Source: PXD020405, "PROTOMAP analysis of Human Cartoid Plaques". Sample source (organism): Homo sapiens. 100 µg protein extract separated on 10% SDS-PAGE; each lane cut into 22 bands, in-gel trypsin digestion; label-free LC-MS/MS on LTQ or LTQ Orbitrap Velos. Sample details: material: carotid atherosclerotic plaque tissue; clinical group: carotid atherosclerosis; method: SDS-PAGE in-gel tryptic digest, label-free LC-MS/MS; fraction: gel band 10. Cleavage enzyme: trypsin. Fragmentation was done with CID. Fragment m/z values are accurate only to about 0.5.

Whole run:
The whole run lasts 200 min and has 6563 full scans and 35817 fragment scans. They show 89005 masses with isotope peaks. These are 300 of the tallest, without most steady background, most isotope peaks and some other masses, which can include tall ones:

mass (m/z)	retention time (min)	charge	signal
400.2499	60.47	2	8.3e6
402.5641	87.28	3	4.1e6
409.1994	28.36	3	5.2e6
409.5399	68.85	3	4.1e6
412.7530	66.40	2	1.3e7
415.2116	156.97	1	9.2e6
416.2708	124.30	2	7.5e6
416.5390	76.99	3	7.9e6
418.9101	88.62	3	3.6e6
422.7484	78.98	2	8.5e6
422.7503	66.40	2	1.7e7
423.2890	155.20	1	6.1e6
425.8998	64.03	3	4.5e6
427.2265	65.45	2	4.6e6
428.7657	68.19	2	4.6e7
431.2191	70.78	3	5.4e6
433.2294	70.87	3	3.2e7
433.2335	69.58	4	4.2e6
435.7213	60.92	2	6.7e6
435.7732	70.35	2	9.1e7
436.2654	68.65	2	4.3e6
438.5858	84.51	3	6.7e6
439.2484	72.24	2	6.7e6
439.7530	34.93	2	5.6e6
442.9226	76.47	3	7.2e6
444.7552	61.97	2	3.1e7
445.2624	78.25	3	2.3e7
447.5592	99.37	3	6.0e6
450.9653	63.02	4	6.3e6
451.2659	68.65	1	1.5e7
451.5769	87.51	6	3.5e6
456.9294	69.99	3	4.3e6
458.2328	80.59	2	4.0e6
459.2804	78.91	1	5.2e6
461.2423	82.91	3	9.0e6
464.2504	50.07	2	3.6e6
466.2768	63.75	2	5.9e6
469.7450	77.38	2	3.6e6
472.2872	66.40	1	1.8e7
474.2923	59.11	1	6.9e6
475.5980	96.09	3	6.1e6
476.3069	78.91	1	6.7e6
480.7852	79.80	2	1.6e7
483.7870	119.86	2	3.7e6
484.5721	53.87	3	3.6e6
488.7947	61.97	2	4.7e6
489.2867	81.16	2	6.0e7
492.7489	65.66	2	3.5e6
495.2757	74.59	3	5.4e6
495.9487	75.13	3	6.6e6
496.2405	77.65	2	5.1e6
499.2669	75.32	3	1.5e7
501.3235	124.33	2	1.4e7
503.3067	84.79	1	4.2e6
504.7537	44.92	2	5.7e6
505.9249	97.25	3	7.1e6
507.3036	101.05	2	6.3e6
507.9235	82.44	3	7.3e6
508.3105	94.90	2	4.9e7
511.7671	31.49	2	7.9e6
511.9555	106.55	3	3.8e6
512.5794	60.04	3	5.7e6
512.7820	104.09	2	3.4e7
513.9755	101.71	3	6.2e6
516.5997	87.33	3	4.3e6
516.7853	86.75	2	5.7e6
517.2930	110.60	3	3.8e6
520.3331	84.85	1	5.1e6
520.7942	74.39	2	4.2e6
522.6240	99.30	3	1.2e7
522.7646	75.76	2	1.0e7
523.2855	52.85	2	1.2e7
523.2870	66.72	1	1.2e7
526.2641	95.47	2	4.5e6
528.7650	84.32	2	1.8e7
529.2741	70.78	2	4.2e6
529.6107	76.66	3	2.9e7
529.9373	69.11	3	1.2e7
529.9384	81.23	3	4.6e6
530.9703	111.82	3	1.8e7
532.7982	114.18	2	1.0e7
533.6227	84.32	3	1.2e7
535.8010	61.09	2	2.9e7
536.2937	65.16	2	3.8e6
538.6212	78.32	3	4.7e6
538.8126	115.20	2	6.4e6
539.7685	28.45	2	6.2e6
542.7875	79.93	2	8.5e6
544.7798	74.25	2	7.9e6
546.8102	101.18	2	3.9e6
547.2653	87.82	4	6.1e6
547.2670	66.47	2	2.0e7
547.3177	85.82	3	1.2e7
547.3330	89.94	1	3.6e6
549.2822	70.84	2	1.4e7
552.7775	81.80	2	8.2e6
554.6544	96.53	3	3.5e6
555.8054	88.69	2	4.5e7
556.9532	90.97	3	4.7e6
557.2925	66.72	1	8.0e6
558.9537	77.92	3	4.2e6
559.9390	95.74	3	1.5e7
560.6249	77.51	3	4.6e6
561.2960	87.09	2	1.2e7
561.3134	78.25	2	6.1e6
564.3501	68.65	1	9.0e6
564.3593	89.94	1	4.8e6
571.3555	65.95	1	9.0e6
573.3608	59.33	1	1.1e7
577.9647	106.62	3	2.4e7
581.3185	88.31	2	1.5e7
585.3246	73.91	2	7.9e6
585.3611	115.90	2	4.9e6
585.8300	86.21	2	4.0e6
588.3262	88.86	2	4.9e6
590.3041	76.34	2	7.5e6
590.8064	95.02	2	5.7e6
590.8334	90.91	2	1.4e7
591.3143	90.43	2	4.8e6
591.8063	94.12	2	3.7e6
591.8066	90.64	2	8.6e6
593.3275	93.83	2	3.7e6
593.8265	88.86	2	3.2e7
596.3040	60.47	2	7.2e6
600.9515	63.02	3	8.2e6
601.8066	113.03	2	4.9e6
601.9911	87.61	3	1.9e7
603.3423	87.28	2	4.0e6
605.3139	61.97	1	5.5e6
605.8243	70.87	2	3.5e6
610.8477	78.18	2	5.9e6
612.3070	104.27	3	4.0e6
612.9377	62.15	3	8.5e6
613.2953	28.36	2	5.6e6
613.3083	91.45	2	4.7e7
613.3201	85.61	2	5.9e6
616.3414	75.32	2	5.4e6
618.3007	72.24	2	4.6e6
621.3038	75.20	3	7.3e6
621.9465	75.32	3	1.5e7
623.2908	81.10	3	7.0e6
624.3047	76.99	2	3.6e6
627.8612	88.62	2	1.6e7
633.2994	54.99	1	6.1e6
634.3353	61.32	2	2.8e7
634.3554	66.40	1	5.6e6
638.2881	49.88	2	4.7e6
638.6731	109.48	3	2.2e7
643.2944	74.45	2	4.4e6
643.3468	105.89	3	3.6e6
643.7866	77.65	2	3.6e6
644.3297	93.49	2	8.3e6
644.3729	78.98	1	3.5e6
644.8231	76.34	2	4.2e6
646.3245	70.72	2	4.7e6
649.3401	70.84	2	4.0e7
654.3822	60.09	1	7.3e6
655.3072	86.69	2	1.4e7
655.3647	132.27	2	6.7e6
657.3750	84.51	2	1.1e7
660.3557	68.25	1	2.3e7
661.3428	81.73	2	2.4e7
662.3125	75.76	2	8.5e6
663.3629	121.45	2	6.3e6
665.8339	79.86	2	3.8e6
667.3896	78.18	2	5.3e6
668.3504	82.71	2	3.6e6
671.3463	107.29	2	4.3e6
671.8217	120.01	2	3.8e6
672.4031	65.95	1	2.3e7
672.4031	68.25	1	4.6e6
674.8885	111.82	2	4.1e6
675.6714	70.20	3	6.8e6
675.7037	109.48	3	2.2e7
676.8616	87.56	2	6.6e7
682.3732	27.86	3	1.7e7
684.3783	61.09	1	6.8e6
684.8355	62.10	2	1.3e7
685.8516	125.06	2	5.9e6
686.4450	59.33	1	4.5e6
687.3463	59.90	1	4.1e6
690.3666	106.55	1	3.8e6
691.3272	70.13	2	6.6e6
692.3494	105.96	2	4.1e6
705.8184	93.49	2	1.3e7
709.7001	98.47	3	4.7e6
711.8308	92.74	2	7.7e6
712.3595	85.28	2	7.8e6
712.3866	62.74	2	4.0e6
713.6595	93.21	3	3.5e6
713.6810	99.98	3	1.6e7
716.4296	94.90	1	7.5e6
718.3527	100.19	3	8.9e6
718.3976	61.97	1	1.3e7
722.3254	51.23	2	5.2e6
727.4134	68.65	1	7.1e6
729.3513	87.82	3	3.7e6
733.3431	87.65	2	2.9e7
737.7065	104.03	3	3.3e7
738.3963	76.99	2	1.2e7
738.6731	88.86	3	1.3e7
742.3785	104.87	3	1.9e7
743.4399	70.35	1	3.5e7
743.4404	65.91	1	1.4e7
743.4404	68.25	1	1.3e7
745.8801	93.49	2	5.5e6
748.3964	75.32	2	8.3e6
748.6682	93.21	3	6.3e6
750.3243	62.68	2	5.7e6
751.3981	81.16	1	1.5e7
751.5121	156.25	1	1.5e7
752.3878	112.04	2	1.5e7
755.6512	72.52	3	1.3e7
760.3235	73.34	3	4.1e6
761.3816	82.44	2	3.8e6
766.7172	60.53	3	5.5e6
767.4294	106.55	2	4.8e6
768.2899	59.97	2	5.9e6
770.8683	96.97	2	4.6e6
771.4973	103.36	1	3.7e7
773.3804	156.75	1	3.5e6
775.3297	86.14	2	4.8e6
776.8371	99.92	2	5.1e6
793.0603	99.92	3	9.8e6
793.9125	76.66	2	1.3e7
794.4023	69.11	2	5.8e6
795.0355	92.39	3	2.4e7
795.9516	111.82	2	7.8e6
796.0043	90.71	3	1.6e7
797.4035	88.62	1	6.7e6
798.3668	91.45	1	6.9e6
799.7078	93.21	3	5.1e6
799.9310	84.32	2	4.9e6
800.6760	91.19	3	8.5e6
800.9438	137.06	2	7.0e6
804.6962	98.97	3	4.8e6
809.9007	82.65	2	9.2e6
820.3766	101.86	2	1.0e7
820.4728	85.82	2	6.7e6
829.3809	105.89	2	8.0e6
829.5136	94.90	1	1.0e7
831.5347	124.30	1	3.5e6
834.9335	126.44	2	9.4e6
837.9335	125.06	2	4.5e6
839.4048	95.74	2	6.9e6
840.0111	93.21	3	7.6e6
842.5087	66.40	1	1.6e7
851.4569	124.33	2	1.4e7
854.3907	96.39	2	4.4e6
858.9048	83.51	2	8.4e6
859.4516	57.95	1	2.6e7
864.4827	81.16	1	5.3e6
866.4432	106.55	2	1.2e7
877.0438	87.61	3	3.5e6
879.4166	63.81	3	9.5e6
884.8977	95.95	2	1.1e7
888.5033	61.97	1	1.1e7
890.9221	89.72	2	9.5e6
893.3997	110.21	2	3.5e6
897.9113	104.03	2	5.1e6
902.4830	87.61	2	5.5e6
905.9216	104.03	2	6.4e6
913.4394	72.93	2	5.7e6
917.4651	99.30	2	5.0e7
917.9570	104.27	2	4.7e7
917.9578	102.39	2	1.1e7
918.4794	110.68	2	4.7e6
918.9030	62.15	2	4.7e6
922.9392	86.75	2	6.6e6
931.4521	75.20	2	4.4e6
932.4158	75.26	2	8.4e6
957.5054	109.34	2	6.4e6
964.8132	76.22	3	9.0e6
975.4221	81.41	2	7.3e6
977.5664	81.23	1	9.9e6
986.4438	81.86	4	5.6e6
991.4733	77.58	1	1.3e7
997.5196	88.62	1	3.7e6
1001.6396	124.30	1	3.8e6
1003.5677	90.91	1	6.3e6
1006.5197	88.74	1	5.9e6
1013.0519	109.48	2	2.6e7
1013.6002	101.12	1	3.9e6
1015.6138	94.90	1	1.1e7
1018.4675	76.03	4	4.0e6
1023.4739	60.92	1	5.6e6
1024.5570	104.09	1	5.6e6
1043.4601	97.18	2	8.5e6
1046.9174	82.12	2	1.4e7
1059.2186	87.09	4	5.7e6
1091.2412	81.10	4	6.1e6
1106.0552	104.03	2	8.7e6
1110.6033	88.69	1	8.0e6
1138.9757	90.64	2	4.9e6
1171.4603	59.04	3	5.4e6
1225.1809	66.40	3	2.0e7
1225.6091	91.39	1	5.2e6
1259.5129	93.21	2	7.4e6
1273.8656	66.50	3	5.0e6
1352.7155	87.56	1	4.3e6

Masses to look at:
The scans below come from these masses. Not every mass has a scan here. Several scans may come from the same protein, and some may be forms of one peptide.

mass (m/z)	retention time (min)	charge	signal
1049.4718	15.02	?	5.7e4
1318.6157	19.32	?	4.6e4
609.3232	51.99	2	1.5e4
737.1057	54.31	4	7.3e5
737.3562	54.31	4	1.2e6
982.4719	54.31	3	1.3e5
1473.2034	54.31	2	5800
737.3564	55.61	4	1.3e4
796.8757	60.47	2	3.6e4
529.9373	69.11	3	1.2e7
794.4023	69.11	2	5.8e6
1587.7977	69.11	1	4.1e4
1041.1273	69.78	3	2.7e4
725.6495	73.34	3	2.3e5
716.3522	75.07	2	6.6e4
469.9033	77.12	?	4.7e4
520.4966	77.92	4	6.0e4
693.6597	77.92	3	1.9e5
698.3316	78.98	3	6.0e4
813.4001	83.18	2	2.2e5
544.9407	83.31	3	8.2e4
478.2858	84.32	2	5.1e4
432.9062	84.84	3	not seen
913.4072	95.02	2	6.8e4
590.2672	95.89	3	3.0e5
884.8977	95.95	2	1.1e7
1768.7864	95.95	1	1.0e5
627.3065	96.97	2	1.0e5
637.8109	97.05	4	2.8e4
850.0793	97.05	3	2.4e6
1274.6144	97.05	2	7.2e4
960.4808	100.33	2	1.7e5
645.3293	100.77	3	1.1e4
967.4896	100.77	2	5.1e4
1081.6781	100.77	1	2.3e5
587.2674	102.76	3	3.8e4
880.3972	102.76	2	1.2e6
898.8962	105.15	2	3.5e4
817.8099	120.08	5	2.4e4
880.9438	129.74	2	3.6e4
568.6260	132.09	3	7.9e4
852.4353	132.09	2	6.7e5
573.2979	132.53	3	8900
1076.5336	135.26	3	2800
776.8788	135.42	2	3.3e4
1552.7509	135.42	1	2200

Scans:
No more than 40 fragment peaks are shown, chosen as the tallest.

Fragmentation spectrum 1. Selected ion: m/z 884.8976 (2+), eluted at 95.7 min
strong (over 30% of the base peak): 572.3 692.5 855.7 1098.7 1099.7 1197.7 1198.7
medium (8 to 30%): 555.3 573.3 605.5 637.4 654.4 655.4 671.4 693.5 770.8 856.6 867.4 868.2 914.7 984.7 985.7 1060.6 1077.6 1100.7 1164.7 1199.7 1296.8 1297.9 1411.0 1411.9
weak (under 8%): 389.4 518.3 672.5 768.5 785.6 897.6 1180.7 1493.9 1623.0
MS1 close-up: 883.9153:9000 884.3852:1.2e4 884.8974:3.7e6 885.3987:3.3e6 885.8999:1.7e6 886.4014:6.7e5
Possible peptides:
1. DNENVVNEYSSELEK	0.99
Source protein: Fibrinogen beta chain (FGB, P02675)
Peak identities: 389.4 [y3] | 518.3 [y4] | 555.3 [b5-NH3] | 572.3 [b5] | 573.3 [b5 isotope] | 605.5 [y5] | 654.4 [b6-NH3] | 655.4 [b6-NH3 isotope] | 671.4 [b6] | 672.5 [b6 isotope] | 692.5 [y6] | 693.5 [y6 isotope] | 768.5 [b7-NH3] | 770.8 [y13²⁺] | 785.6 [b7] | 855.7 [y7] | 856.6 [y7 isotope] | 897.6 [b8-NH3] | 914.7 [b8] | 984.7 [y8] | 985.7 [y8 isotope] | 1060.6 [b9-NH3] | 1077.6 [b9] | 1098.7 [y9] | 1099.7 [y9 isotope] | 1164.7 [b10] | 1180.7 [y10-NH3] | 1197.7 [y10] | 1198.7 [y10 isotope] | 1296.8 [y11] | 1297.9 [y11 isotope] | 1411.0 [y12] | 1411.9 [y12 isotope] | 1493.9 [b13] | 1623.0 [b14]

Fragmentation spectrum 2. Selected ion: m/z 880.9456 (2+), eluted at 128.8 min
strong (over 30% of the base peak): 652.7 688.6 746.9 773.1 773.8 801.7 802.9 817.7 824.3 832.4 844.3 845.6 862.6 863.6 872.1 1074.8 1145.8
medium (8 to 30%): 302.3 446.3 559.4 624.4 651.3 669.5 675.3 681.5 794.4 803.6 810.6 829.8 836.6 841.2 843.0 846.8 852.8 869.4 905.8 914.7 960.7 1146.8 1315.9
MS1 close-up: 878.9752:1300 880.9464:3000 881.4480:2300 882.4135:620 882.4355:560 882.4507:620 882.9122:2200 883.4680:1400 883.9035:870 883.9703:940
Possible peptides:
1. GVGTDE(+57.02)AC(+57.02)LIEILASR	0.40
2. GVGTD(+57.02)EAC(+57.02)LIEILASR	0.30
The fragments leave the site open.
Source protein: Annexin A11 (ANXA11, P50995), if the peptide is right
Peak identities (best match): 446.3 [y4] | 559.4 [y5] | 669.5 [b7-H2O] | 688.6 [y6] | 801.7 [y7] | 852.8 [y15²⁺] | 872.1 [parent-H2O²⁺] | 914.7 [y8] | 960.7 [b9] | 1074.8 [y9] | 1145.8 [y10] | 1146.8 [y10 isotope] | 1315.9 [b12]

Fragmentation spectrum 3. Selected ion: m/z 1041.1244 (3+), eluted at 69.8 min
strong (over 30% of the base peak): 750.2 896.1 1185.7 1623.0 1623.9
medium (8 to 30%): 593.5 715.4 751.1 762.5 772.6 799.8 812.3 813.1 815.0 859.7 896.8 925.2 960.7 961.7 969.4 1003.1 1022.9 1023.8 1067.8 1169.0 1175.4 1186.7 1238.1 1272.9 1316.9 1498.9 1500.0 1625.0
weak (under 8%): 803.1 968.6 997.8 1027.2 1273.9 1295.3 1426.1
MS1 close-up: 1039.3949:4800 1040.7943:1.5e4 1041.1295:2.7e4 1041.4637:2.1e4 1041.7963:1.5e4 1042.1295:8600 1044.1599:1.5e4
Possible peptides:
1. SSEEVDGQHPAQEEVPESPQ(+0.98)TSGPEAENR	0.55
2. SSEEVDGQHPAQ(+0.98)EEVPESPQTSGPEAENR	0.20
The fragments leave the site open.
Source protein: CapZ-interacting protein (RCSD1, Q6JBY9), if the peptide is right
Peak identities (best match): 715.4 [y6] | 750.2 [y14²⁺] | 762.5 [b14²⁺] | 772.6 [y7] | 803.1 [b15-H2O²⁺] | 812.3 [b15²⁺] | 859.7 [y8] | 925.2 [b17²⁺] | 960.7 [y9] | 961.7 [y9 isotope] | 968.6 [b18²⁺] | 1500.0 [y14] | 1623.0 [b15] | 1623.9 [b15 isotope]

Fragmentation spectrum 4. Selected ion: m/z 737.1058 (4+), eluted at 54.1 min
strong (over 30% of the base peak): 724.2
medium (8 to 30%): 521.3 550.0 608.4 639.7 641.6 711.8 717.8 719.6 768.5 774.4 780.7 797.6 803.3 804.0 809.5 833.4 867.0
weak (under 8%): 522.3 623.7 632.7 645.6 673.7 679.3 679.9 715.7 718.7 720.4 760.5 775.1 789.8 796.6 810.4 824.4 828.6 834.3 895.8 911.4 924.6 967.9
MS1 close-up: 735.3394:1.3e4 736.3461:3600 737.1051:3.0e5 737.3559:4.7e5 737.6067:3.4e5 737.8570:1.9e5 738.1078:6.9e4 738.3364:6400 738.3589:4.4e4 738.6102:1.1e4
Possible peptides:
1. QEKPAEKPAETPVATSPTATDSTSGDSSR	0.90
Source protein: UV excision repair protein RAD23 homolog B (RAD23B, P54727)
Peak identities: 521.3 [y5] | 522.3 [y5 isotope] | 608.4 [y6] | 641.6 [y13²⁺] | 717.8 [b21³⁺] | 796.6 [y8] | 809.5 [b24³⁺] | 911.4 [y9]

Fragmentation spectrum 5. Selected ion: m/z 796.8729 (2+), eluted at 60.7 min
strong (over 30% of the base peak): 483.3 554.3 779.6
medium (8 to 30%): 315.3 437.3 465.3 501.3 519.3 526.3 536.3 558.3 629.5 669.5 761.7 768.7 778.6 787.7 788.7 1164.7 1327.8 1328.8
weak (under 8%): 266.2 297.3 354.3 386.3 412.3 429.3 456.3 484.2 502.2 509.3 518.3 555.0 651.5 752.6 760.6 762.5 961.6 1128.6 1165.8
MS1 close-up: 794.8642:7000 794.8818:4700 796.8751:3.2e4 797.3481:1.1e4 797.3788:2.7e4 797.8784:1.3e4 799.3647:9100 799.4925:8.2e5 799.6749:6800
Possible peptides:
1. AH(+57.02)YGGFTVQNEANK	0.25
2. (+57.02)-AHYGGFTVQNEANK	0.05
The fragments leave the site open.
Source protein: Fibrinogen beta chain (FGB, P02675), if the peptide is right
Peak identities (best match): 266.2 [b2] | 315.3 [y3-NH3] | 412.3 [b3-NH3] | 429.3 [b3] | 554.3 [y10²⁺] | 558.3 [y5-NH3] | 752.6 [y13-H2O²⁺] | 761.7 [y13²⁺] | 787.7 [parent-H2O²⁺] | 1164.7 [y11] | 1165.8 [y11 isotope] | 1327.8 [y12] | 1328.8 [y12 isotope]

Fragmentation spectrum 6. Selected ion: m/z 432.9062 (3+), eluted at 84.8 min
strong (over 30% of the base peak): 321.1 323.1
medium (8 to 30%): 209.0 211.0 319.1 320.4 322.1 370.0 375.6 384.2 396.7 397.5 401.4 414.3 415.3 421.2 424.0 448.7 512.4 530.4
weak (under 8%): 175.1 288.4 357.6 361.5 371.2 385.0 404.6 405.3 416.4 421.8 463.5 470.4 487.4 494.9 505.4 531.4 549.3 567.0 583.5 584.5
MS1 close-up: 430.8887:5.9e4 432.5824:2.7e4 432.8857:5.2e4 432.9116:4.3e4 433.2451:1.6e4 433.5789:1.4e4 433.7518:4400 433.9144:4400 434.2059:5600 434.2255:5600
Possible peptides:
1. (+42.01)-SRSPLNPSQLR	0.70
Source protein: Solute carrier family 23 member 3 (SLC23A3, Q6PIS1), if the peptide is right
Peak identities: 175.1 [y1] | 288.4 [y2] | 414.3 [y7²⁺] | 470.4 [b4] | 505.4 [b9²⁺] | 584.5 [y10²⁺]

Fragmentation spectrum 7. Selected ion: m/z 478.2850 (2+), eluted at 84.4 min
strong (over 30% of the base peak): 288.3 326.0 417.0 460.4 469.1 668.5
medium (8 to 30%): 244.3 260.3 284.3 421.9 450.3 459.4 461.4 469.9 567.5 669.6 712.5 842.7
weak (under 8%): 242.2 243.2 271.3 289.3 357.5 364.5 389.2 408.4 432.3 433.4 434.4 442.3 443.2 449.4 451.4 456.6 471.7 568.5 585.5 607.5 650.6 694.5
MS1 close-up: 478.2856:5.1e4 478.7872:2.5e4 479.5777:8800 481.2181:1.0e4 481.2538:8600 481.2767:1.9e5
Possible peptides:
1. LC(+71.04)TPLLPK	0.90
Source protein: Properdin (CFP, P27918)
Peak identities: 244.3 [y2] | 260.3 [a2] | 284.3 [y5²⁺] | 288.3 [b2] | 326.0 [y6-H2O²⁺] | 389.2 [b3] | 421.9 [y7²⁺] | 469.1 [parent-H2O²⁺] | 567.5 [y5] | 568.5 [y5 isotope] | 650.6 [y6-H2O] | 668.5 [y6] | 669.6 [y6 isotope] | 694.5 [b6-H2O] | 712.5 [b6] | 842.7 [y7]

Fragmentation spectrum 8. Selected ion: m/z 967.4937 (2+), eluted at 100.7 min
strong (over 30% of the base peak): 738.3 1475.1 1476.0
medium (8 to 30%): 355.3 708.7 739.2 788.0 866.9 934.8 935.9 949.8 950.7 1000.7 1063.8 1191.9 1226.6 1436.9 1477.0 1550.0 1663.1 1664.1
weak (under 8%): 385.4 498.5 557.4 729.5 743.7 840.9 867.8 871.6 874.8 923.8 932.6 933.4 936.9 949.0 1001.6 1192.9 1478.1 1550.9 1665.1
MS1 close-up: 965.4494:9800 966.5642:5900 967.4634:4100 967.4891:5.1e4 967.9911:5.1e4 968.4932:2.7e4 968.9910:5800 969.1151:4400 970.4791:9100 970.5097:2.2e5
Possible peptides:
1. GE(+14.02)C(+57.02)VPGEQEPEPILIPR	0.85
Source protein: Protein AMBP (AMBP, P02760)
Peak identities: 385.4 [y3] | 498.5 [y4] | 557.4 [b5] | 708.7 [y6] | 738.3 [y13²⁺] | 743.7 [b7] | 871.6 [b8] | 934.8 [y8] | 935.9 [y8 isotope] | 1000.7 [b9] | 1001.6 [b9 isotope] | 1063.8 [y9] | 1191.9 [y10] | 1192.9 [y10 isotope] | 1226.6 [b11] | 1436.9 [b13] | 1475.1 [y13] | 1476.0 [y13 isotope] | 1550.0 [b14] | 1550.9 [b14 isotope] | 1663.1 [b15] | 1664.1 [b15 isotope]

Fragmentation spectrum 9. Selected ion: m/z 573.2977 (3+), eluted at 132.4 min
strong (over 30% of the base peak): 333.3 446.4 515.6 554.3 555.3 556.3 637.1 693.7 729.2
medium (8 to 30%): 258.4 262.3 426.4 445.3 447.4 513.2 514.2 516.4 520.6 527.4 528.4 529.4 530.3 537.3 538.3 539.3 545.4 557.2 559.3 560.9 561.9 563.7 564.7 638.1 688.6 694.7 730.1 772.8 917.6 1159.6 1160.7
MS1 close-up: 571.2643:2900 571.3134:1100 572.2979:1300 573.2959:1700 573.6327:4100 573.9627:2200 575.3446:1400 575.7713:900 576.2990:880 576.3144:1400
Possible peptides:
1. GVGTDEAC(+71.04)LIEILASR	0.30
Source protein: Annexin A11 (ANXA11, P50995), if the peptide is right
Peak identities: 262.3 [y2] | 333.3 [y3] | 446.4 [y4] | 447.4 [y4 isotope] | 515.6 [b10²⁺] | 559.3 [b6] | 637.1 [b12²⁺] | 688.6 [y6] | 693.7 [b13²⁺] | 729.2 [b14²⁺] | 917.6 [b9] | 1159.6 [b11]

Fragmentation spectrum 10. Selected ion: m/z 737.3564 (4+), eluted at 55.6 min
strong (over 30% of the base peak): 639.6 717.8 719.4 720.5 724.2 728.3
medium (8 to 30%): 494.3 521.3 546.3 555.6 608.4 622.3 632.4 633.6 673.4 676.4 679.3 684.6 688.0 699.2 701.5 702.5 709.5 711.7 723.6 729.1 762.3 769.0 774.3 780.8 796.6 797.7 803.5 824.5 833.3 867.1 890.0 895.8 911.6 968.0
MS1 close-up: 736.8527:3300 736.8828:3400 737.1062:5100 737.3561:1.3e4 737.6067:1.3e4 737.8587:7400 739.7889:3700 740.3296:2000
Possible peptides:
1. QEKPAEKPAETPVATSPTATDSTSGDSSR isolated at M+1	0.85
Source protein: UV excision repair protein RAD23 homolog B (RAD23B, P54727)
Peak identities: 521.3 [y5] | 608.4 [y6] | 709.5 [y7] | 717.8 [b21³⁺]

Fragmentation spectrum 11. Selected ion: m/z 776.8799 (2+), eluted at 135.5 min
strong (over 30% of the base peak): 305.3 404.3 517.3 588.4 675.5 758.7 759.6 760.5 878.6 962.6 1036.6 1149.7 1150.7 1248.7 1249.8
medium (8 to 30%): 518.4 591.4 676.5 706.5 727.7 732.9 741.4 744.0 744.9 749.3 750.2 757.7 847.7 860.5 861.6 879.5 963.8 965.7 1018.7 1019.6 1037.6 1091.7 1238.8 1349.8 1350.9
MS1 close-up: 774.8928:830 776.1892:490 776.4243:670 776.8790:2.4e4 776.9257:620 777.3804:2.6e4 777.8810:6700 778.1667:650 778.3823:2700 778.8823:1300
Possible peptides:
1. SNLFEDATSALVTGQ	0.99
Source protein: UV excision repair protein RAD23 homolog B (RAD23B, P54727)
Peak identities: 305.3 [y3] | 404.3 [y4] | 517.3 [y5] | 518.4 [y5 isotope] | 588.4 [y6] | 591.4 [b5] | 675.5 [y7] | 676.5 [y7 isotope] | 706.5 [b6] | 847.7 [y9] | 860.5 [b8-H2O] | 878.6 [b8] | 879.5 [b8 isotope] | 962.6 [y10] | 963.8 [y10 isotope] | 1036.6 [b10] | 1037.6 [b10 isotope] | 1091.7 [y11] | 1149.7 [b11] | 1150.7 [b11 isotope] | 1238.8 [y12] | 1248.7 [b12] | 1249.8 [b12 isotope] | 1349.8 [b13] | 1350.9 [b13 isotope]

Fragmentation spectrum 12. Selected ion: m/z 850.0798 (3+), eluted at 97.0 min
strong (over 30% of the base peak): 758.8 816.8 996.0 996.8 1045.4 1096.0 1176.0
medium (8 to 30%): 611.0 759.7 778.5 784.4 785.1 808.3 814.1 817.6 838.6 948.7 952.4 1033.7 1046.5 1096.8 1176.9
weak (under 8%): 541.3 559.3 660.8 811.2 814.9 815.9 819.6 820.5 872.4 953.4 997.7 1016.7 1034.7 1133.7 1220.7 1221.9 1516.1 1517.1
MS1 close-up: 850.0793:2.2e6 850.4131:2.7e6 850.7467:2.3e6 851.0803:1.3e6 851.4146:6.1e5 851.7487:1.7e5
Possible peptides:
1. TPC(+57.02)TVSC(+57.02)NIPVVSGKEC(+57.02)EEIIR	0.99
Source protein: Fibrinogen beta chain (FGB, P02675)
Peak identities: 611.0 [y10²⁺] | 660.8 [y11²⁺] | 758.8 [y13²⁺] | 778.5 [a7 or y20-H2O³⁺] | 784.4 [y20³⁺] | 816.8 [y21³⁺] | 819.6 [y6] | 872.4 [y15²⁺] | 948.7 [y7] | 952.4 [y16²⁺] | 996.0 [y17²⁺] | 1016.7 [b9-NH3] | 1033.7 [b9] | 1034.7 [b9 isotope] | 1045.4 [y18²⁺] | 1096.0 [y19²⁺] | 1133.7 [y9] | 1176.0 [y20²⁺] | 1220.7 [y10] | 1516.1 [y13] | 1517.1 [y13 isotope]

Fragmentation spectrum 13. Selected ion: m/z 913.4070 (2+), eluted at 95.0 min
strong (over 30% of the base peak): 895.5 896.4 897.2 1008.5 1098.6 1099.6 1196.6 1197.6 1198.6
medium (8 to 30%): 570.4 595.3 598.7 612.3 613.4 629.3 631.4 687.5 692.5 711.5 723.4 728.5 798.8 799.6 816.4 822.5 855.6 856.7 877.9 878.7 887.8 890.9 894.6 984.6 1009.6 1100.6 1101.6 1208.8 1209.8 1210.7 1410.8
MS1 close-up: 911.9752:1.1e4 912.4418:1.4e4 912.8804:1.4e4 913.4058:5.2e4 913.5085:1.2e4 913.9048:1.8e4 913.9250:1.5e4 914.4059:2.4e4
Compared with scan 1, the neutral mass is about 57.02 Da heavier. The peaks in common include that scan's y6, y7, y8, y9, y10 and y12. Moved by the same mass: that scan's b5 to 629.3, b6 to 728.5.
Possible peptides:
1. DNE(+57.02)NVVNEYSSELEK	0.55
2. D(+57.02)NENVVNEYSSELEK	0.15
The fragments leave the site open.
Source protein: Fibrinogen beta chain (FGB, P02675), if the peptide is right
Peak identities (best match): 612.3 [b5-NH3] | 629.3 [b5] | 692.5 [y6] | 711.5 [b6-NH3] | 728.5 [b6] | 855.6 [y7] | 856.7 [y7 isotope] | 984.6 [y8] | 1098.6 [y9] | 1099.6 [y9 isotope] | 1197.6 [y10] | 1198.6 [y10 isotope] | 1410.8 [y12]

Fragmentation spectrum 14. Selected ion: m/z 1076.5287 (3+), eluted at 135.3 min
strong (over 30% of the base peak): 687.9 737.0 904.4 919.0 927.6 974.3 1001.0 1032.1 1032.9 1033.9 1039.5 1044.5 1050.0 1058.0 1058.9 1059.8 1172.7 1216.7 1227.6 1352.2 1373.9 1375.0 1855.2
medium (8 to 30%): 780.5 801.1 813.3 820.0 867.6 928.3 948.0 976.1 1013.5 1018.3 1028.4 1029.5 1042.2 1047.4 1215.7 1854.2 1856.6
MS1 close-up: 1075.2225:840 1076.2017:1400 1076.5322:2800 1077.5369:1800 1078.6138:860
Possible peptides:
1. IPEDEIWQSEPESVDVPAQ(+0.98)PITTTFLER	0.55
Source protein: Amine oxidase [flavin-containing] B (MAOB, P27338), if the peptide is right
Peak identities: 867.6 [y7] | 927.6 [b16²⁺] | 976.1 [b17²⁺] | 1001.0 [y18²⁺] | 1227.6 [b10] | 1854.2 [b16]

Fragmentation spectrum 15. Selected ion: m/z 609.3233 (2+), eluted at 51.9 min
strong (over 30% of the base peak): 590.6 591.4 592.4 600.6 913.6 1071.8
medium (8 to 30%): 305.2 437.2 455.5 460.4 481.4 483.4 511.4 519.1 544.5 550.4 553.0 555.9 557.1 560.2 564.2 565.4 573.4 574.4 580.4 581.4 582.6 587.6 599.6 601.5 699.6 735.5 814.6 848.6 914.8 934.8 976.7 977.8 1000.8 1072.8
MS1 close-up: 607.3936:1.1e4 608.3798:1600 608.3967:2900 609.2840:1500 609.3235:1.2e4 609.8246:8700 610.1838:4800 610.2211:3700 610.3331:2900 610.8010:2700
Possible peptides:
1. IQKLESDVSAQ	0.99
Source protein: Fibrinogen beta chain (FGB, P02675)
Peak identities: 305.2 [y3] | 455.5 [a4] | 483.4 [b4] | 553.0 [y10²⁺] | 600.6 [parent-H2O²⁺] | 699.6 [b6] | 735.5 [y7] | 814.6 [b7] | 848.6 [y8] | 913.6 [b8] | 914.8 [b8 isotope] | 976.7 [y9] | 977.8 [y9 isotope] | 1000.8 [b9] | 1071.8 [b10] | 1072.8 [b10 isotope]

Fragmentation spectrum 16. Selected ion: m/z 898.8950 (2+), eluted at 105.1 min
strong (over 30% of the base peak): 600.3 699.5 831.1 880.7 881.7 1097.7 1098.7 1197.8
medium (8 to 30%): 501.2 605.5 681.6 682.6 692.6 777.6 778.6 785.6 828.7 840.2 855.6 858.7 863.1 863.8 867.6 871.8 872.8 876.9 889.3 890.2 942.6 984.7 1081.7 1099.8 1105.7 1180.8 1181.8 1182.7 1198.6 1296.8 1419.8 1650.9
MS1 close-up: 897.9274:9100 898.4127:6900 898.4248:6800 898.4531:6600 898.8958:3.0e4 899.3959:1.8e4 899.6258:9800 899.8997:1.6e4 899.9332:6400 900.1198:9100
Compared with scan 1, this peptide measures about 27.99 Da heavier. Shared peaks include scan 1's y5, y6, y7, y8, y9, y10 and y11. Moved by the same mass: scan 1's b5 to 600.3, b6 to 699.5, b8 to 942.6, b9 to 1105.7, b14 to 1650.9.
Possible peptides:
1. (+27.99)-DNENVVNEYSSELEK	0.85
Source protein: Fibrinogen beta chain (FGB, P02675)
Peak identities: 501.2 [b4] | 600.3 [b5] | 605.5 [y5] | 681.6 [b6-H2O] | 692.6 [y6] | 699.5 [b6] | 855.6 [y7] | 890.2 [parent-H2O²⁺] | 942.6 [b8] | 984.7 [y8] | 1098.7 [y9] | 1099.8 [y9 isotope] | 1105.7 [b9] | 1180.8 [y10-NH3] | 1197.8 [y10] | 1198.6 [y10 isotope] | 1296.8 [y11] | 1650.9 [b14]

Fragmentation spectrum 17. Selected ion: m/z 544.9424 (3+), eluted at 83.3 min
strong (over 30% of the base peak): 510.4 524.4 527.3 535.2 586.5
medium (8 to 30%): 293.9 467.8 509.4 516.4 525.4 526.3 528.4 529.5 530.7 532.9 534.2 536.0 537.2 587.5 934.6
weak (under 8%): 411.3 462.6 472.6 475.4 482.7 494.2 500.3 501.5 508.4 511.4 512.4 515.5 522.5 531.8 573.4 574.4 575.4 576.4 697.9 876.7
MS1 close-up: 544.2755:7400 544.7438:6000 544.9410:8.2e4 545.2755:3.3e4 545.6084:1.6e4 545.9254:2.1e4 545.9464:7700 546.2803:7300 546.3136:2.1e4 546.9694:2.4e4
Possible peptides:
1. TPC(+57.02)TVSC(+71.04)NIPVVSGK	0.40
Source protein: Fibrinogen beta chain (FGB, P02675), if the peptide is right
Peak identities: 293.9 [y6²⁺] | 467.8 [b8²⁺] | 494.2 [y9²⁺] | 524.4 [b9²⁺] | 586.5 [y6] | 934.6 [b8]

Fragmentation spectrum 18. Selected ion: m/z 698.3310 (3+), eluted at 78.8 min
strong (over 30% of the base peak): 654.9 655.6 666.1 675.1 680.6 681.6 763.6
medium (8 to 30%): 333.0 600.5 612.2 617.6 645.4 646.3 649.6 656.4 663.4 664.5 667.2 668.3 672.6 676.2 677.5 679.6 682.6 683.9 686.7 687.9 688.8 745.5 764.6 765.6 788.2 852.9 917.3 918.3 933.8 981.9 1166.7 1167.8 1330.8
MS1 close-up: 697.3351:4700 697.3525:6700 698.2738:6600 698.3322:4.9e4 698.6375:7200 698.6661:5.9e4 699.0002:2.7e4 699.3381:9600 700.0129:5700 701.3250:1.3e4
Possible peptides:
1. RPC(+57.02)LHVPAC(+71.04)KDPEEEEL	0.70
Source protein: Properdin (CFP, P27918), if the peptide is right
Peak identities: 333.0 [b5²⁺] | 617.6 [y10²⁺ or b10²⁺] | 654.9 [b16³⁺] | 664.5 [b5] | 666.1 [y11²⁺] | 675.1 [b11²⁺] | 745.5 [y6] | 763.6 [b6] | 764.6 [b6 isotope] | 788.2 [b13²⁺] | 852.9 [b14²⁺] | 917.3 [b15²⁺] | 981.9 [b16²⁺] | 1330.8 [y11]

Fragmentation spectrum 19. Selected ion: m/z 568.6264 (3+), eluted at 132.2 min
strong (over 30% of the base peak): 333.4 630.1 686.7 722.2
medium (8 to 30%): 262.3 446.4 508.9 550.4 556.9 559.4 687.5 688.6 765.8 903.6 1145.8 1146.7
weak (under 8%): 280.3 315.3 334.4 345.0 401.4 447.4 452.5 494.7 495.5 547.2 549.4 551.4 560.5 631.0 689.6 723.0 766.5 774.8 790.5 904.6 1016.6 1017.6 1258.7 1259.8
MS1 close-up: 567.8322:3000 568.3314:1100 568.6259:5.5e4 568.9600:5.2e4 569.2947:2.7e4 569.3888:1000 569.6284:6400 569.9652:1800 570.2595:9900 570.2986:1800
Possible peptides:
1. GVGTDEAC(+57.02)LIEILASR	0.99
Source protein: Annexin A11 (ANXA11, P50995)
Peak identities: 262.3 [y2] | 333.4 [y3] | 345.0 [y6²⁺] | 401.4 [y7²⁺] | 446.4 [y4] | 447.4 [y4 isotope] | 452.5 [b9²⁺] | 508.9 [b10²⁺] | 559.4 [b6] | 560.5 [b6 isotope] | 630.1 [b12²⁺] | 686.7 [b13²⁺] | 688.6 [y6] | 689.6 [y6 isotope] | 722.2 [b14²⁺] | 765.8 [b15²⁺ or y14-H2O²⁺] | 774.8 [y14²⁺] | 790.5 [b8] | 903.6 [b9] | 904.6 [b9 isotope] | 1016.6 [b10] | 1017.6 [b10 isotope] | 1145.8 [y10] | 1146.7 [y10 isotope] | 1258.7 [b12] | 1259.8 [b12 isotope]

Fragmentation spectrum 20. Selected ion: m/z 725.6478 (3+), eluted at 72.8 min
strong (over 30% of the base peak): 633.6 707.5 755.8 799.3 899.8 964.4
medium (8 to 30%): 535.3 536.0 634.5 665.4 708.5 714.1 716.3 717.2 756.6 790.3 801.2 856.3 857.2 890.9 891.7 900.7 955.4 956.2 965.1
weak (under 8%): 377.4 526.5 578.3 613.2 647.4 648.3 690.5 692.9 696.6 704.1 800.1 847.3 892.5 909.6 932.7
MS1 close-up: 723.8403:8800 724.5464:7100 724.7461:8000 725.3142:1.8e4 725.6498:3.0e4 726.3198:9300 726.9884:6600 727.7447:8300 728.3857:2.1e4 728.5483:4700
Possible peptides:
1. HMATHSPQ(+0.98)KSHQC(+57.02)AHC(+57.02)EK	0.65
2. HMATHSPQKSHQ(+0.98)C(+57.02)AHC(+57.02)EK	0.10
The fragments leave the site open.
Source protein: Zinc finger protein PLAGL1 (PLAGL1, Q9UM63), if the peptide is right
Peak identities (best match): 535.3 [y8²⁺ or b14³⁺] | 578.3 [b5] | 647.4 [b6-H2O] | 665.4 [b6] | 707.5 [y11²⁺] | 755.8 [y12²⁺] | 799.3 [y13²⁺] | 909.6 [y15-H2O²⁺]

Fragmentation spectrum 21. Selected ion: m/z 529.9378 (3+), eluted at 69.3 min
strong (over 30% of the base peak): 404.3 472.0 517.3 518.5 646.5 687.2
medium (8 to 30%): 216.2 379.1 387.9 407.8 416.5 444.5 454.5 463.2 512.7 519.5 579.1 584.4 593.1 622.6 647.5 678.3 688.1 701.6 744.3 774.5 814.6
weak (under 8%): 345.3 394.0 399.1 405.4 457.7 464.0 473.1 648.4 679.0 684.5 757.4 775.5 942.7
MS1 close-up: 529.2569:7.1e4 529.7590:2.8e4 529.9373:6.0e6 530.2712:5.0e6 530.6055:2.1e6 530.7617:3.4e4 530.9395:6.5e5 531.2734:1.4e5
Possible peptides:
1. TNEKVELQELNDR	0.99
Source protein: Vimentin (VIM, P08670) (or a close relative)
Peak identities: 216.2 [b2] | 345.3 [b3] | 379.1 [y6-H2O²⁺] | 387.9 [y6²⁺] | 404.3 [y3] | 405.4 [y3 isotope] | 407.8 [b7²⁺] | 444.5 [y7²⁺] | 472.0 [b8²⁺] | 517.3 [y4] | 593.1 [b10²⁺] | 622.6 [y10²⁺] | 646.5 [y5] | 647.5 [y5 isotope] | 684.5 [b6-NH3] | 687.2 [y11²⁺] | 701.6 [b6] | 744.3 [y12²⁺] | 757.4 [y6-NH3] | 774.5 [y6] | 775.5 [y6 isotope] | 814.6 [b7] | 942.7 [b8]

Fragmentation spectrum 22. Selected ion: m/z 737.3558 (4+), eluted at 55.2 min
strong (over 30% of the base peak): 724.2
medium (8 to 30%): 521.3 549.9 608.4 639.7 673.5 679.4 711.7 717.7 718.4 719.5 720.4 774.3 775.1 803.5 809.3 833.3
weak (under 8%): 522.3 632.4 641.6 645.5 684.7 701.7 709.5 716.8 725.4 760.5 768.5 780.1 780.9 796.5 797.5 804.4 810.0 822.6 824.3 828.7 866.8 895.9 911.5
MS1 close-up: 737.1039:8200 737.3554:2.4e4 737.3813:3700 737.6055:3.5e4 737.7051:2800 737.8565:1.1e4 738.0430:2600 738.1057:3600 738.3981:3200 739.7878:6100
Possible peptides:
1. QEKPAEKPAETPVATSPTATDSTSGDSSR isolated at M+1	0.75
Source protein: UV excision repair protein RAD23 homolog B (RAD23B, P54727), if the peptide is right
Peak identities: 521.3 [y5] | 522.3 [y5 isotope] | 608.4 [y6] | 679.4 [b20³⁺] | 709.5 [y7] | 717.7 [b21³⁺] | 796.5 [y8] | 809.3 [b24³⁺] | 833.3 [b16²⁺] | 911.5 [y9]

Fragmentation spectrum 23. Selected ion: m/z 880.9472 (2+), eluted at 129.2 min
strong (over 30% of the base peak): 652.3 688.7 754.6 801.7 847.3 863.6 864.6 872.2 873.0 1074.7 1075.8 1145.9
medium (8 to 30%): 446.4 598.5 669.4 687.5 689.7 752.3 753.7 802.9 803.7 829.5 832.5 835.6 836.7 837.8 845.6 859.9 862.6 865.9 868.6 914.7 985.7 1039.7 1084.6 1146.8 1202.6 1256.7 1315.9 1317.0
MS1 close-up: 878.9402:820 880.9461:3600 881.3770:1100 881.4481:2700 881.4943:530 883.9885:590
Possible peptides:
1. GVGTD(+57.02)EAC(+57.02)LIEILASR	0.35
2. GVGTDE(+57.02)AC(+57.02)LIEILASR	0.35
The fragments leave the site open.
Source protein: Annexin A11 (ANXA11, P50995), if the peptide is right
Peak identities (best match): 446.4 [y4] | 598.5 [b6-H2O] | 669.4 [b7-H2O] | 687.5 [b7] | 688.7 [y6] | 689.7 [y6 isotope] | 801.7 [y7] | 829.5 [b8-H2O] | 847.3 [b8] | 872.2 [parent-H2O²⁺] | 914.7 [y8] | 1074.7 [y9] | 1145.9 [y10] | 1146.8 [y10 isotope] | 1202.6 [b11] | 1256.7 [y11-H2O] | 1315.9 [b12] | 1317.0 [b12 isotope]

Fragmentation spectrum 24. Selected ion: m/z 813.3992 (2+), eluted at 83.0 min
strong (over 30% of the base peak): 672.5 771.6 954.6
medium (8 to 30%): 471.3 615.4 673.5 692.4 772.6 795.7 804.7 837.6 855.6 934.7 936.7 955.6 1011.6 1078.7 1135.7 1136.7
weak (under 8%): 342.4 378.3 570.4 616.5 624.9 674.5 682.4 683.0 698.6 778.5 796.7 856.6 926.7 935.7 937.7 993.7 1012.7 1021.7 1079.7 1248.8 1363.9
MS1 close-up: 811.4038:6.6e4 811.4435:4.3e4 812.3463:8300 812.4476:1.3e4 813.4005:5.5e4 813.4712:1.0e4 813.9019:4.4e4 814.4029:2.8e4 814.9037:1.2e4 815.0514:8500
Possible peptides:
1. YVDLGGSYVGPTQNR	0.99
Source protein: Amine oxidase [flavin-containing] B (MAOB, P27338)
Peak identities: 378.3 [b3] | 615.4 [y5] | 616.5 [y5 isotope] | 672.5 [y6] | 673.5 [y6 isotope] | 682.4 [y13²⁺] | 692.4 [b7] | 771.6 [y7] | 772.6 [y7 isotope] | 804.7 [parent-H2O²⁺] | 837.6 [b8-H2O] | 855.6 [b8] | 856.6 [b8 isotope] | 926.7 [a9] | 934.7 [y8] | 935.7 [y8 isotope] | 936.7 [b9-H2O] | 937.7 [b9-H2O isotope] | 954.6 [b9] | 955.6 [b9 isotope] | 993.7 [b10-H2O] | 1011.6 [b10] | 1012.7 [b10 isotope] | 1021.7 [y9] | 1078.7 [y10] | 1079.7 [y10 isotope] | 1135.7 [y11] | 1136.7 [y11 isotope] | 1248.8 [y12] | 1363.9 [y13]

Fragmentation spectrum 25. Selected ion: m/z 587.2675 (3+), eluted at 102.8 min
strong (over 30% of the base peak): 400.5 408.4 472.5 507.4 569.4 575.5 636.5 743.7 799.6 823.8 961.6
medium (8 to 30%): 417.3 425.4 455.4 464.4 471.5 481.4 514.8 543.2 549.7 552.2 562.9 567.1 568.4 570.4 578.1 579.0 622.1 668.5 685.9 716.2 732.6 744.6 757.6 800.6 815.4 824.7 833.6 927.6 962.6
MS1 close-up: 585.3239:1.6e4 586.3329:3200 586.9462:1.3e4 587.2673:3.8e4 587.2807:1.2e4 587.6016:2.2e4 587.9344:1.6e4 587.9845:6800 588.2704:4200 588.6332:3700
Possible peptides:
1. DPVLC(+57.02)FTQYEESSGK	0.90
Source protein: Properdin (CFP, P27918)
Peak identities: 400.5 [y7²⁺] | 408.4 [b7-H2O²⁺] | 425.4 [b4] | 464.4 [y8²⁺] | 472.5 [b8-H2O²⁺] | 481.4 [b8²⁺] | 507.4 [y5] | 514.8 [y9²⁺] | 562.9 [b9²⁺] | 636.5 [y6] | 668.5 [y11²⁺] | 716.2 [y12-H2O²⁺] | 732.6 [b6] | 799.6 [y7] | 800.6 [y7 isotope] | 833.6 [b7] | 927.6 [y8] | 961.6 [b8] | 962.6 [b8 isotope]

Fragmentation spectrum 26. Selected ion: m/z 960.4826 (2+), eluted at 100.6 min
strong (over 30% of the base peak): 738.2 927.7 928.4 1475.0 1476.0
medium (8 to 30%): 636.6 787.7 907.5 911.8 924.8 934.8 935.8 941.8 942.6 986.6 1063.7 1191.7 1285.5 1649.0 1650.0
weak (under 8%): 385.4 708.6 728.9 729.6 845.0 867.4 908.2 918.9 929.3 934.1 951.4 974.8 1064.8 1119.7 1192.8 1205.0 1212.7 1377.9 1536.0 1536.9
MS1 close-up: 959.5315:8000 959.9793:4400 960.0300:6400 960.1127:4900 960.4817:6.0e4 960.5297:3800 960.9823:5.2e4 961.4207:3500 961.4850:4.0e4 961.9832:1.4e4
Against scan 8, the neutral mass is about 14.02 Da lighter. The peaks in common include that scan's y3, y6, y8, y9, y10, y13 and y13²⁺. Shifted by that mass: that scan's b7 to 729.6, b9 to 986.6, b11 to 1212.7, b14 to 1536.0, b15 to 1649.0.
Possible peptides:
1. GEC(+57.02)VPGEQEPEPILIPR	0.99
Source protein: Protein AMBP (AMBP, P02760)
Peak identities: 385.4 [y3] | 708.6 [y6] | 729.6 [b7] | 738.2 [y13²⁺] | 787.7 [y14²⁺] | 934.8 [y8] | 935.8 [y8 isotope] | 986.6 [b9] | 1063.7 [y9] | 1064.8 [y9 isotope] | 1191.7 [y10] | 1192.8 [y10 isotope] | 1212.7 [b11] | 1377.9 [y12] | 1475.0 [y13] | 1476.0 [y13 isotope] | 1536.0 [b14] | 1536.9 [b14 isotope] | 1649.0 [b15] | 1650.0 [b15 isotope]

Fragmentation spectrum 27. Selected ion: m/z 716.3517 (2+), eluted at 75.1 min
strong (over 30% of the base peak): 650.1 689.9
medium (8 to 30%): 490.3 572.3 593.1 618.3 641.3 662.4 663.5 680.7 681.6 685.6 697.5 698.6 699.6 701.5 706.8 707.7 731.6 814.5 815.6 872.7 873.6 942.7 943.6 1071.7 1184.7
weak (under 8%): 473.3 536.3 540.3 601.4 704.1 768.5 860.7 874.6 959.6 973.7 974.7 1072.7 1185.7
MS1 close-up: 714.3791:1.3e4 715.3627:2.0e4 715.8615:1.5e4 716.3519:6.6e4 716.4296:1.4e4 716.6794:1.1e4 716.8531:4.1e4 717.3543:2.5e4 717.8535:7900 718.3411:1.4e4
Compared with scan 21, the neutral mass is about 156.10 Da lighter. Recurring here: scan 21's b6, b7, b8 and b10²⁺. Moved by the same mass: scan 21's y5 to 490.3 (y4 here), y6 to 618.3 (y5 here).
Possible peptides:
1. TNEKVELQELND	0.99
Source protein: Vimentin (VIM, P08670) (or a close relative)
Peak identities: 490.3 [y4] | 572.3 [b5] | 593.1 [b10²⁺] | 601.4 [y5-NH3] | 618.3 [y5] | 650.1 [b11²⁺] | 701.5 [b6] | 731.6 [y6] | 814.5 [b7] | 815.6 [b7 isotope] | 860.7 [y7] | 942.7 [b8] | 943.6 [b8 isotope] | 959.6 [y8] | 1071.7 [b9] | 1072.7 [b9 isotope] | 1184.7 [b10] | 1185.7 [b10 isotope]

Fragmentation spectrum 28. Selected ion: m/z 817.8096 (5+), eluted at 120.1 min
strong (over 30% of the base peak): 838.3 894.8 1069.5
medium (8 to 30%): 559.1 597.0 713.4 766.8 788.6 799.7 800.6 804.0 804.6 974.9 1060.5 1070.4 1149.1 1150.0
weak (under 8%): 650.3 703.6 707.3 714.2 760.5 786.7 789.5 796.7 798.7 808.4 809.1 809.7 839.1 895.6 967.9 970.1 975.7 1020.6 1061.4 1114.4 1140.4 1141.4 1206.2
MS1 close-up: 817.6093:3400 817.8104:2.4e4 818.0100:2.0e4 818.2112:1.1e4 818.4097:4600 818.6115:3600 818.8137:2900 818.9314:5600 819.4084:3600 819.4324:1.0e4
Possible peptides:
1. KAPDAGGC(+57.02)LHADPDLGVLC(+57.02)PTGC(+57.02)QLQEALLQQERPIR isolated at M+1	0.70
Source protein: Fibrinogen beta chain (FGB, P02675), if the peptide is right
Peak identities: 703.6 [b14²⁺] | 713.4 [y18³⁺] | 766.8 [y19³⁺] | 788.6 [b16²⁺ or b23³⁺] | 838.3 [b17²⁺] | 894.8 [b18²⁺] | 970.1 [y16²⁺] | 974.9 [b19²⁺] | 1069.5 [y18²⁺] | 1149.1 [y19²⁺]

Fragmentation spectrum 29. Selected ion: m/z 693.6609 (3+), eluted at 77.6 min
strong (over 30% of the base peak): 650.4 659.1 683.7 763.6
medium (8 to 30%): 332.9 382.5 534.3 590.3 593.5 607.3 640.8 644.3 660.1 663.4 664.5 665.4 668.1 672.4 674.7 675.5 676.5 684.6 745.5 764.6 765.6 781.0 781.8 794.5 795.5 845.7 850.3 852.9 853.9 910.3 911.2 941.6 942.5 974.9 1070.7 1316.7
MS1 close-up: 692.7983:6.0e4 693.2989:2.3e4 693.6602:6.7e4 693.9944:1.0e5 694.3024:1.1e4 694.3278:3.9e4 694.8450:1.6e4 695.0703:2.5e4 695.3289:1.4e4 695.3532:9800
Possible peptides:
1. RPC(+57.02)LHVPAC(+57.02)KDPEEEEL	0.90
Source protein: Properdin (CFP, P27918)
Peak identities: 332.9 [b5²⁺] | 382.5 [b6²⁺] | 607.3 [b15³⁺] | 650.4 [b16³⁺ or y11-NH3²⁺] | 659.1 [y11²⁺] | 664.5 [b5] | 665.4 [b5 isotope] | 668.1 [b11²⁺] | 745.5 [y6 or b6-H2O] | 763.6 [b6] | 764.6 [b6 isotope] | 781.0 [b13²⁺] | 845.7 [b14²⁺] | 910.3 [b15²⁺] | 974.9 [b16²⁺] | 1316.7 [y11 or b11-H2O]

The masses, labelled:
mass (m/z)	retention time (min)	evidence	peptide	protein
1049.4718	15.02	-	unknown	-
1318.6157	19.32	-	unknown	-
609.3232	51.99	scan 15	IQKLESDVSAQ	FGB
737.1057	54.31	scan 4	QEKPAEKPAETPVATSPTATDSTSGDSSR	RAD23B
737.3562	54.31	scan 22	QEKPAEKPAETPVATSPTATDSTSGDSSR isolated at M+1 (uncertain)	RAD23B, if the peptide is right
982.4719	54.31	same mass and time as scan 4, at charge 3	QEKPAEKPAETPVATSPTATDSTSGDSSR	RAD23B
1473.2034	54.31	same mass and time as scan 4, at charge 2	QEKPAEKPAETPVATSPTATDSTSGDSSR	RAD23B
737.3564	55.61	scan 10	QEKPAEKPAETPVATSPTATDSTSGDSSR isolated at M+1	RAD23B
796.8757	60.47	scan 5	AH(+57.02)YGGFTVQNEANK (only a guess)	FGB, if the peptide is right
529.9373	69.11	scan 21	TNEKVELQELNDR	VIM (or a close relative)
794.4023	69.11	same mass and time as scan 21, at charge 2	TNEKVELQELNDR	VIM (or a close relative)
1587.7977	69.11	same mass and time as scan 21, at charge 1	TNEKVELQELNDR	VIM (or a close relative)
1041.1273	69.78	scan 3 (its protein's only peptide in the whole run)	SSEEVDGQHPAQEEVPESPQ(+0.98)TSGPEAENR (uncertain)	RCSD1, if the peptide is right (rests on one peptide)
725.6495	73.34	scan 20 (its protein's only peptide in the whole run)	HMATHSPQ(+0.98)KSHQC(+57.02)AHC(+57.02)EK (uncertain)	PLAGL1, if the peptide is right (rests on one peptide)
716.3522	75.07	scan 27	TNEKVELQELND	VIM (or a close relative)
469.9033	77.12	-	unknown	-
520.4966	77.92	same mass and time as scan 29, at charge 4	RPC(+57.02)LHVPAC(+57.02)KDPEEEEL	CFP
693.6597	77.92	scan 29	RPC(+57.02)LHVPAC(+57.02)KDPEEEEL	CFP
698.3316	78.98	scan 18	RPC(+57.02)LHVPAC(+71.04)KDPEEEEL (uncertain)	CFP, if the peptide is right
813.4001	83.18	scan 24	YVDLGGSYVGPTQNR	MAOB
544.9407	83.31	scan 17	TPC(+57.02)TVSC(+71.04)NIPVVSGK (only a guess)	FGB, if the peptide is right
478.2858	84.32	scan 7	LC(+71.04)TPLLPK	CFP
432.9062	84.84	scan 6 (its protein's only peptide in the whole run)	(+42.01)-SRSPLNPSQLR (uncertain)	SLC23A3, if the peptide is right (rests on one peptide)
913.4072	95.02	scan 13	DNE(+57.02)NVVNEYSSELEK (uncertain)	FGB, if the peptide is right
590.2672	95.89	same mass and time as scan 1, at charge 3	DNENVVNEYSSELEK	FGB
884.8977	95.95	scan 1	DNENVVNEYSSELEK	FGB
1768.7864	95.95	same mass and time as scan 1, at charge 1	DNENVVNEYSSELEK	FGB
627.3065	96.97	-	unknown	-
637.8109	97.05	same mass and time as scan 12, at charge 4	TPC(+57.02)TVSC(+57.02)NIPVVSGKEC(+57.02)EEIIR	FGB
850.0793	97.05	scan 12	TPC(+57.02)TVSC(+57.02)NIPVVSGKEC(+57.02)EEIIR	FGB
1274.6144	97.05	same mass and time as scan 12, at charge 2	TPC(+57.02)TVSC(+57.02)NIPVVSGKEC(+57.02)EEIIR	FGB
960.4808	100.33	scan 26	GEC(+57.02)VPGEQEPEPILIPR	AMBP
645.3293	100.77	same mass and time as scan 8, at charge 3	GE(+14.02)C(+57.02)VPGEQEPEPILIPR	AMBP
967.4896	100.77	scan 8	GE(+14.02)C(+57.02)VPGEQEPEPILIPR	AMBP
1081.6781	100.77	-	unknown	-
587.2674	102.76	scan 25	DPVLC(+57.02)FTQYEESSGK	CFP
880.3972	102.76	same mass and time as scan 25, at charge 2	DPVLC(+57.02)FTQYEESSGK	CFP
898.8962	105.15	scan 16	(+27.99)-DNENVVNEYSSELEK	FGB
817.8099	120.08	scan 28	KAPDAGGC(+57.02)LHADPDLGVLC(+57.02)PTGC(+57.02)QLQEALLQQERPIR isolated at M+1 (uncertain)	FGB, if the peptide is right
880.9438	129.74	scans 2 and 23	GVGTDE(+57.02)AC(+57.02)LIEILASR (only a guess)	ANXA11, if the peptide is right
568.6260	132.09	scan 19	GVGTDEAC(+57.02)LIEILASR	ANXA11
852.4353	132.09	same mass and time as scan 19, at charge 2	GVGTDEAC(+57.02)LIEILASR	ANXA11
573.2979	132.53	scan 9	GVGTDEAC(+71.04)LIEILASR (only a guess)	ANXA11, if the peptide is right
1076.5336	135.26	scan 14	IPEDEIWQSEPESVDVPAQ(+0.98)PITTTFLER (uncertain)	MAOB, if the peptide is right
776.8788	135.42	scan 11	SNLFEDATSALVTGQ	RAD23B
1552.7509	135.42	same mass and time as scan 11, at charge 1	SNLFEDATSALVTGQ	RAD23B

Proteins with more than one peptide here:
- Scans 1, 12, 15 and 16: 3 peptides of Fibrinogen beta chain (FGB, P02675). These scans cover residues 164-178, 209-219 and 225-246 of its 491 residues. Scans 5, 13, 17 and 28 may belong here too.
- Scans 4, 10 and 11: 2 peptides of UV excision repair protein RAD23 homolog B (RAD23B, P54727). These scans cover residues 145-188 of its 409 residues. Scan 22 may belong here too.
- Scans 7, 25 and 29: 3 peptides of Properdin (CFP, P27918). These scans cover residues 28-42, 406-413 and 453-469 of its 469 residues. Scan 18 may belong here too.
- Scans 21 and 27: 2 peptides of Vimentin (VIM, P08670). These scans cover residues 101-113 of its 466 residues. Each could also come from a close relative.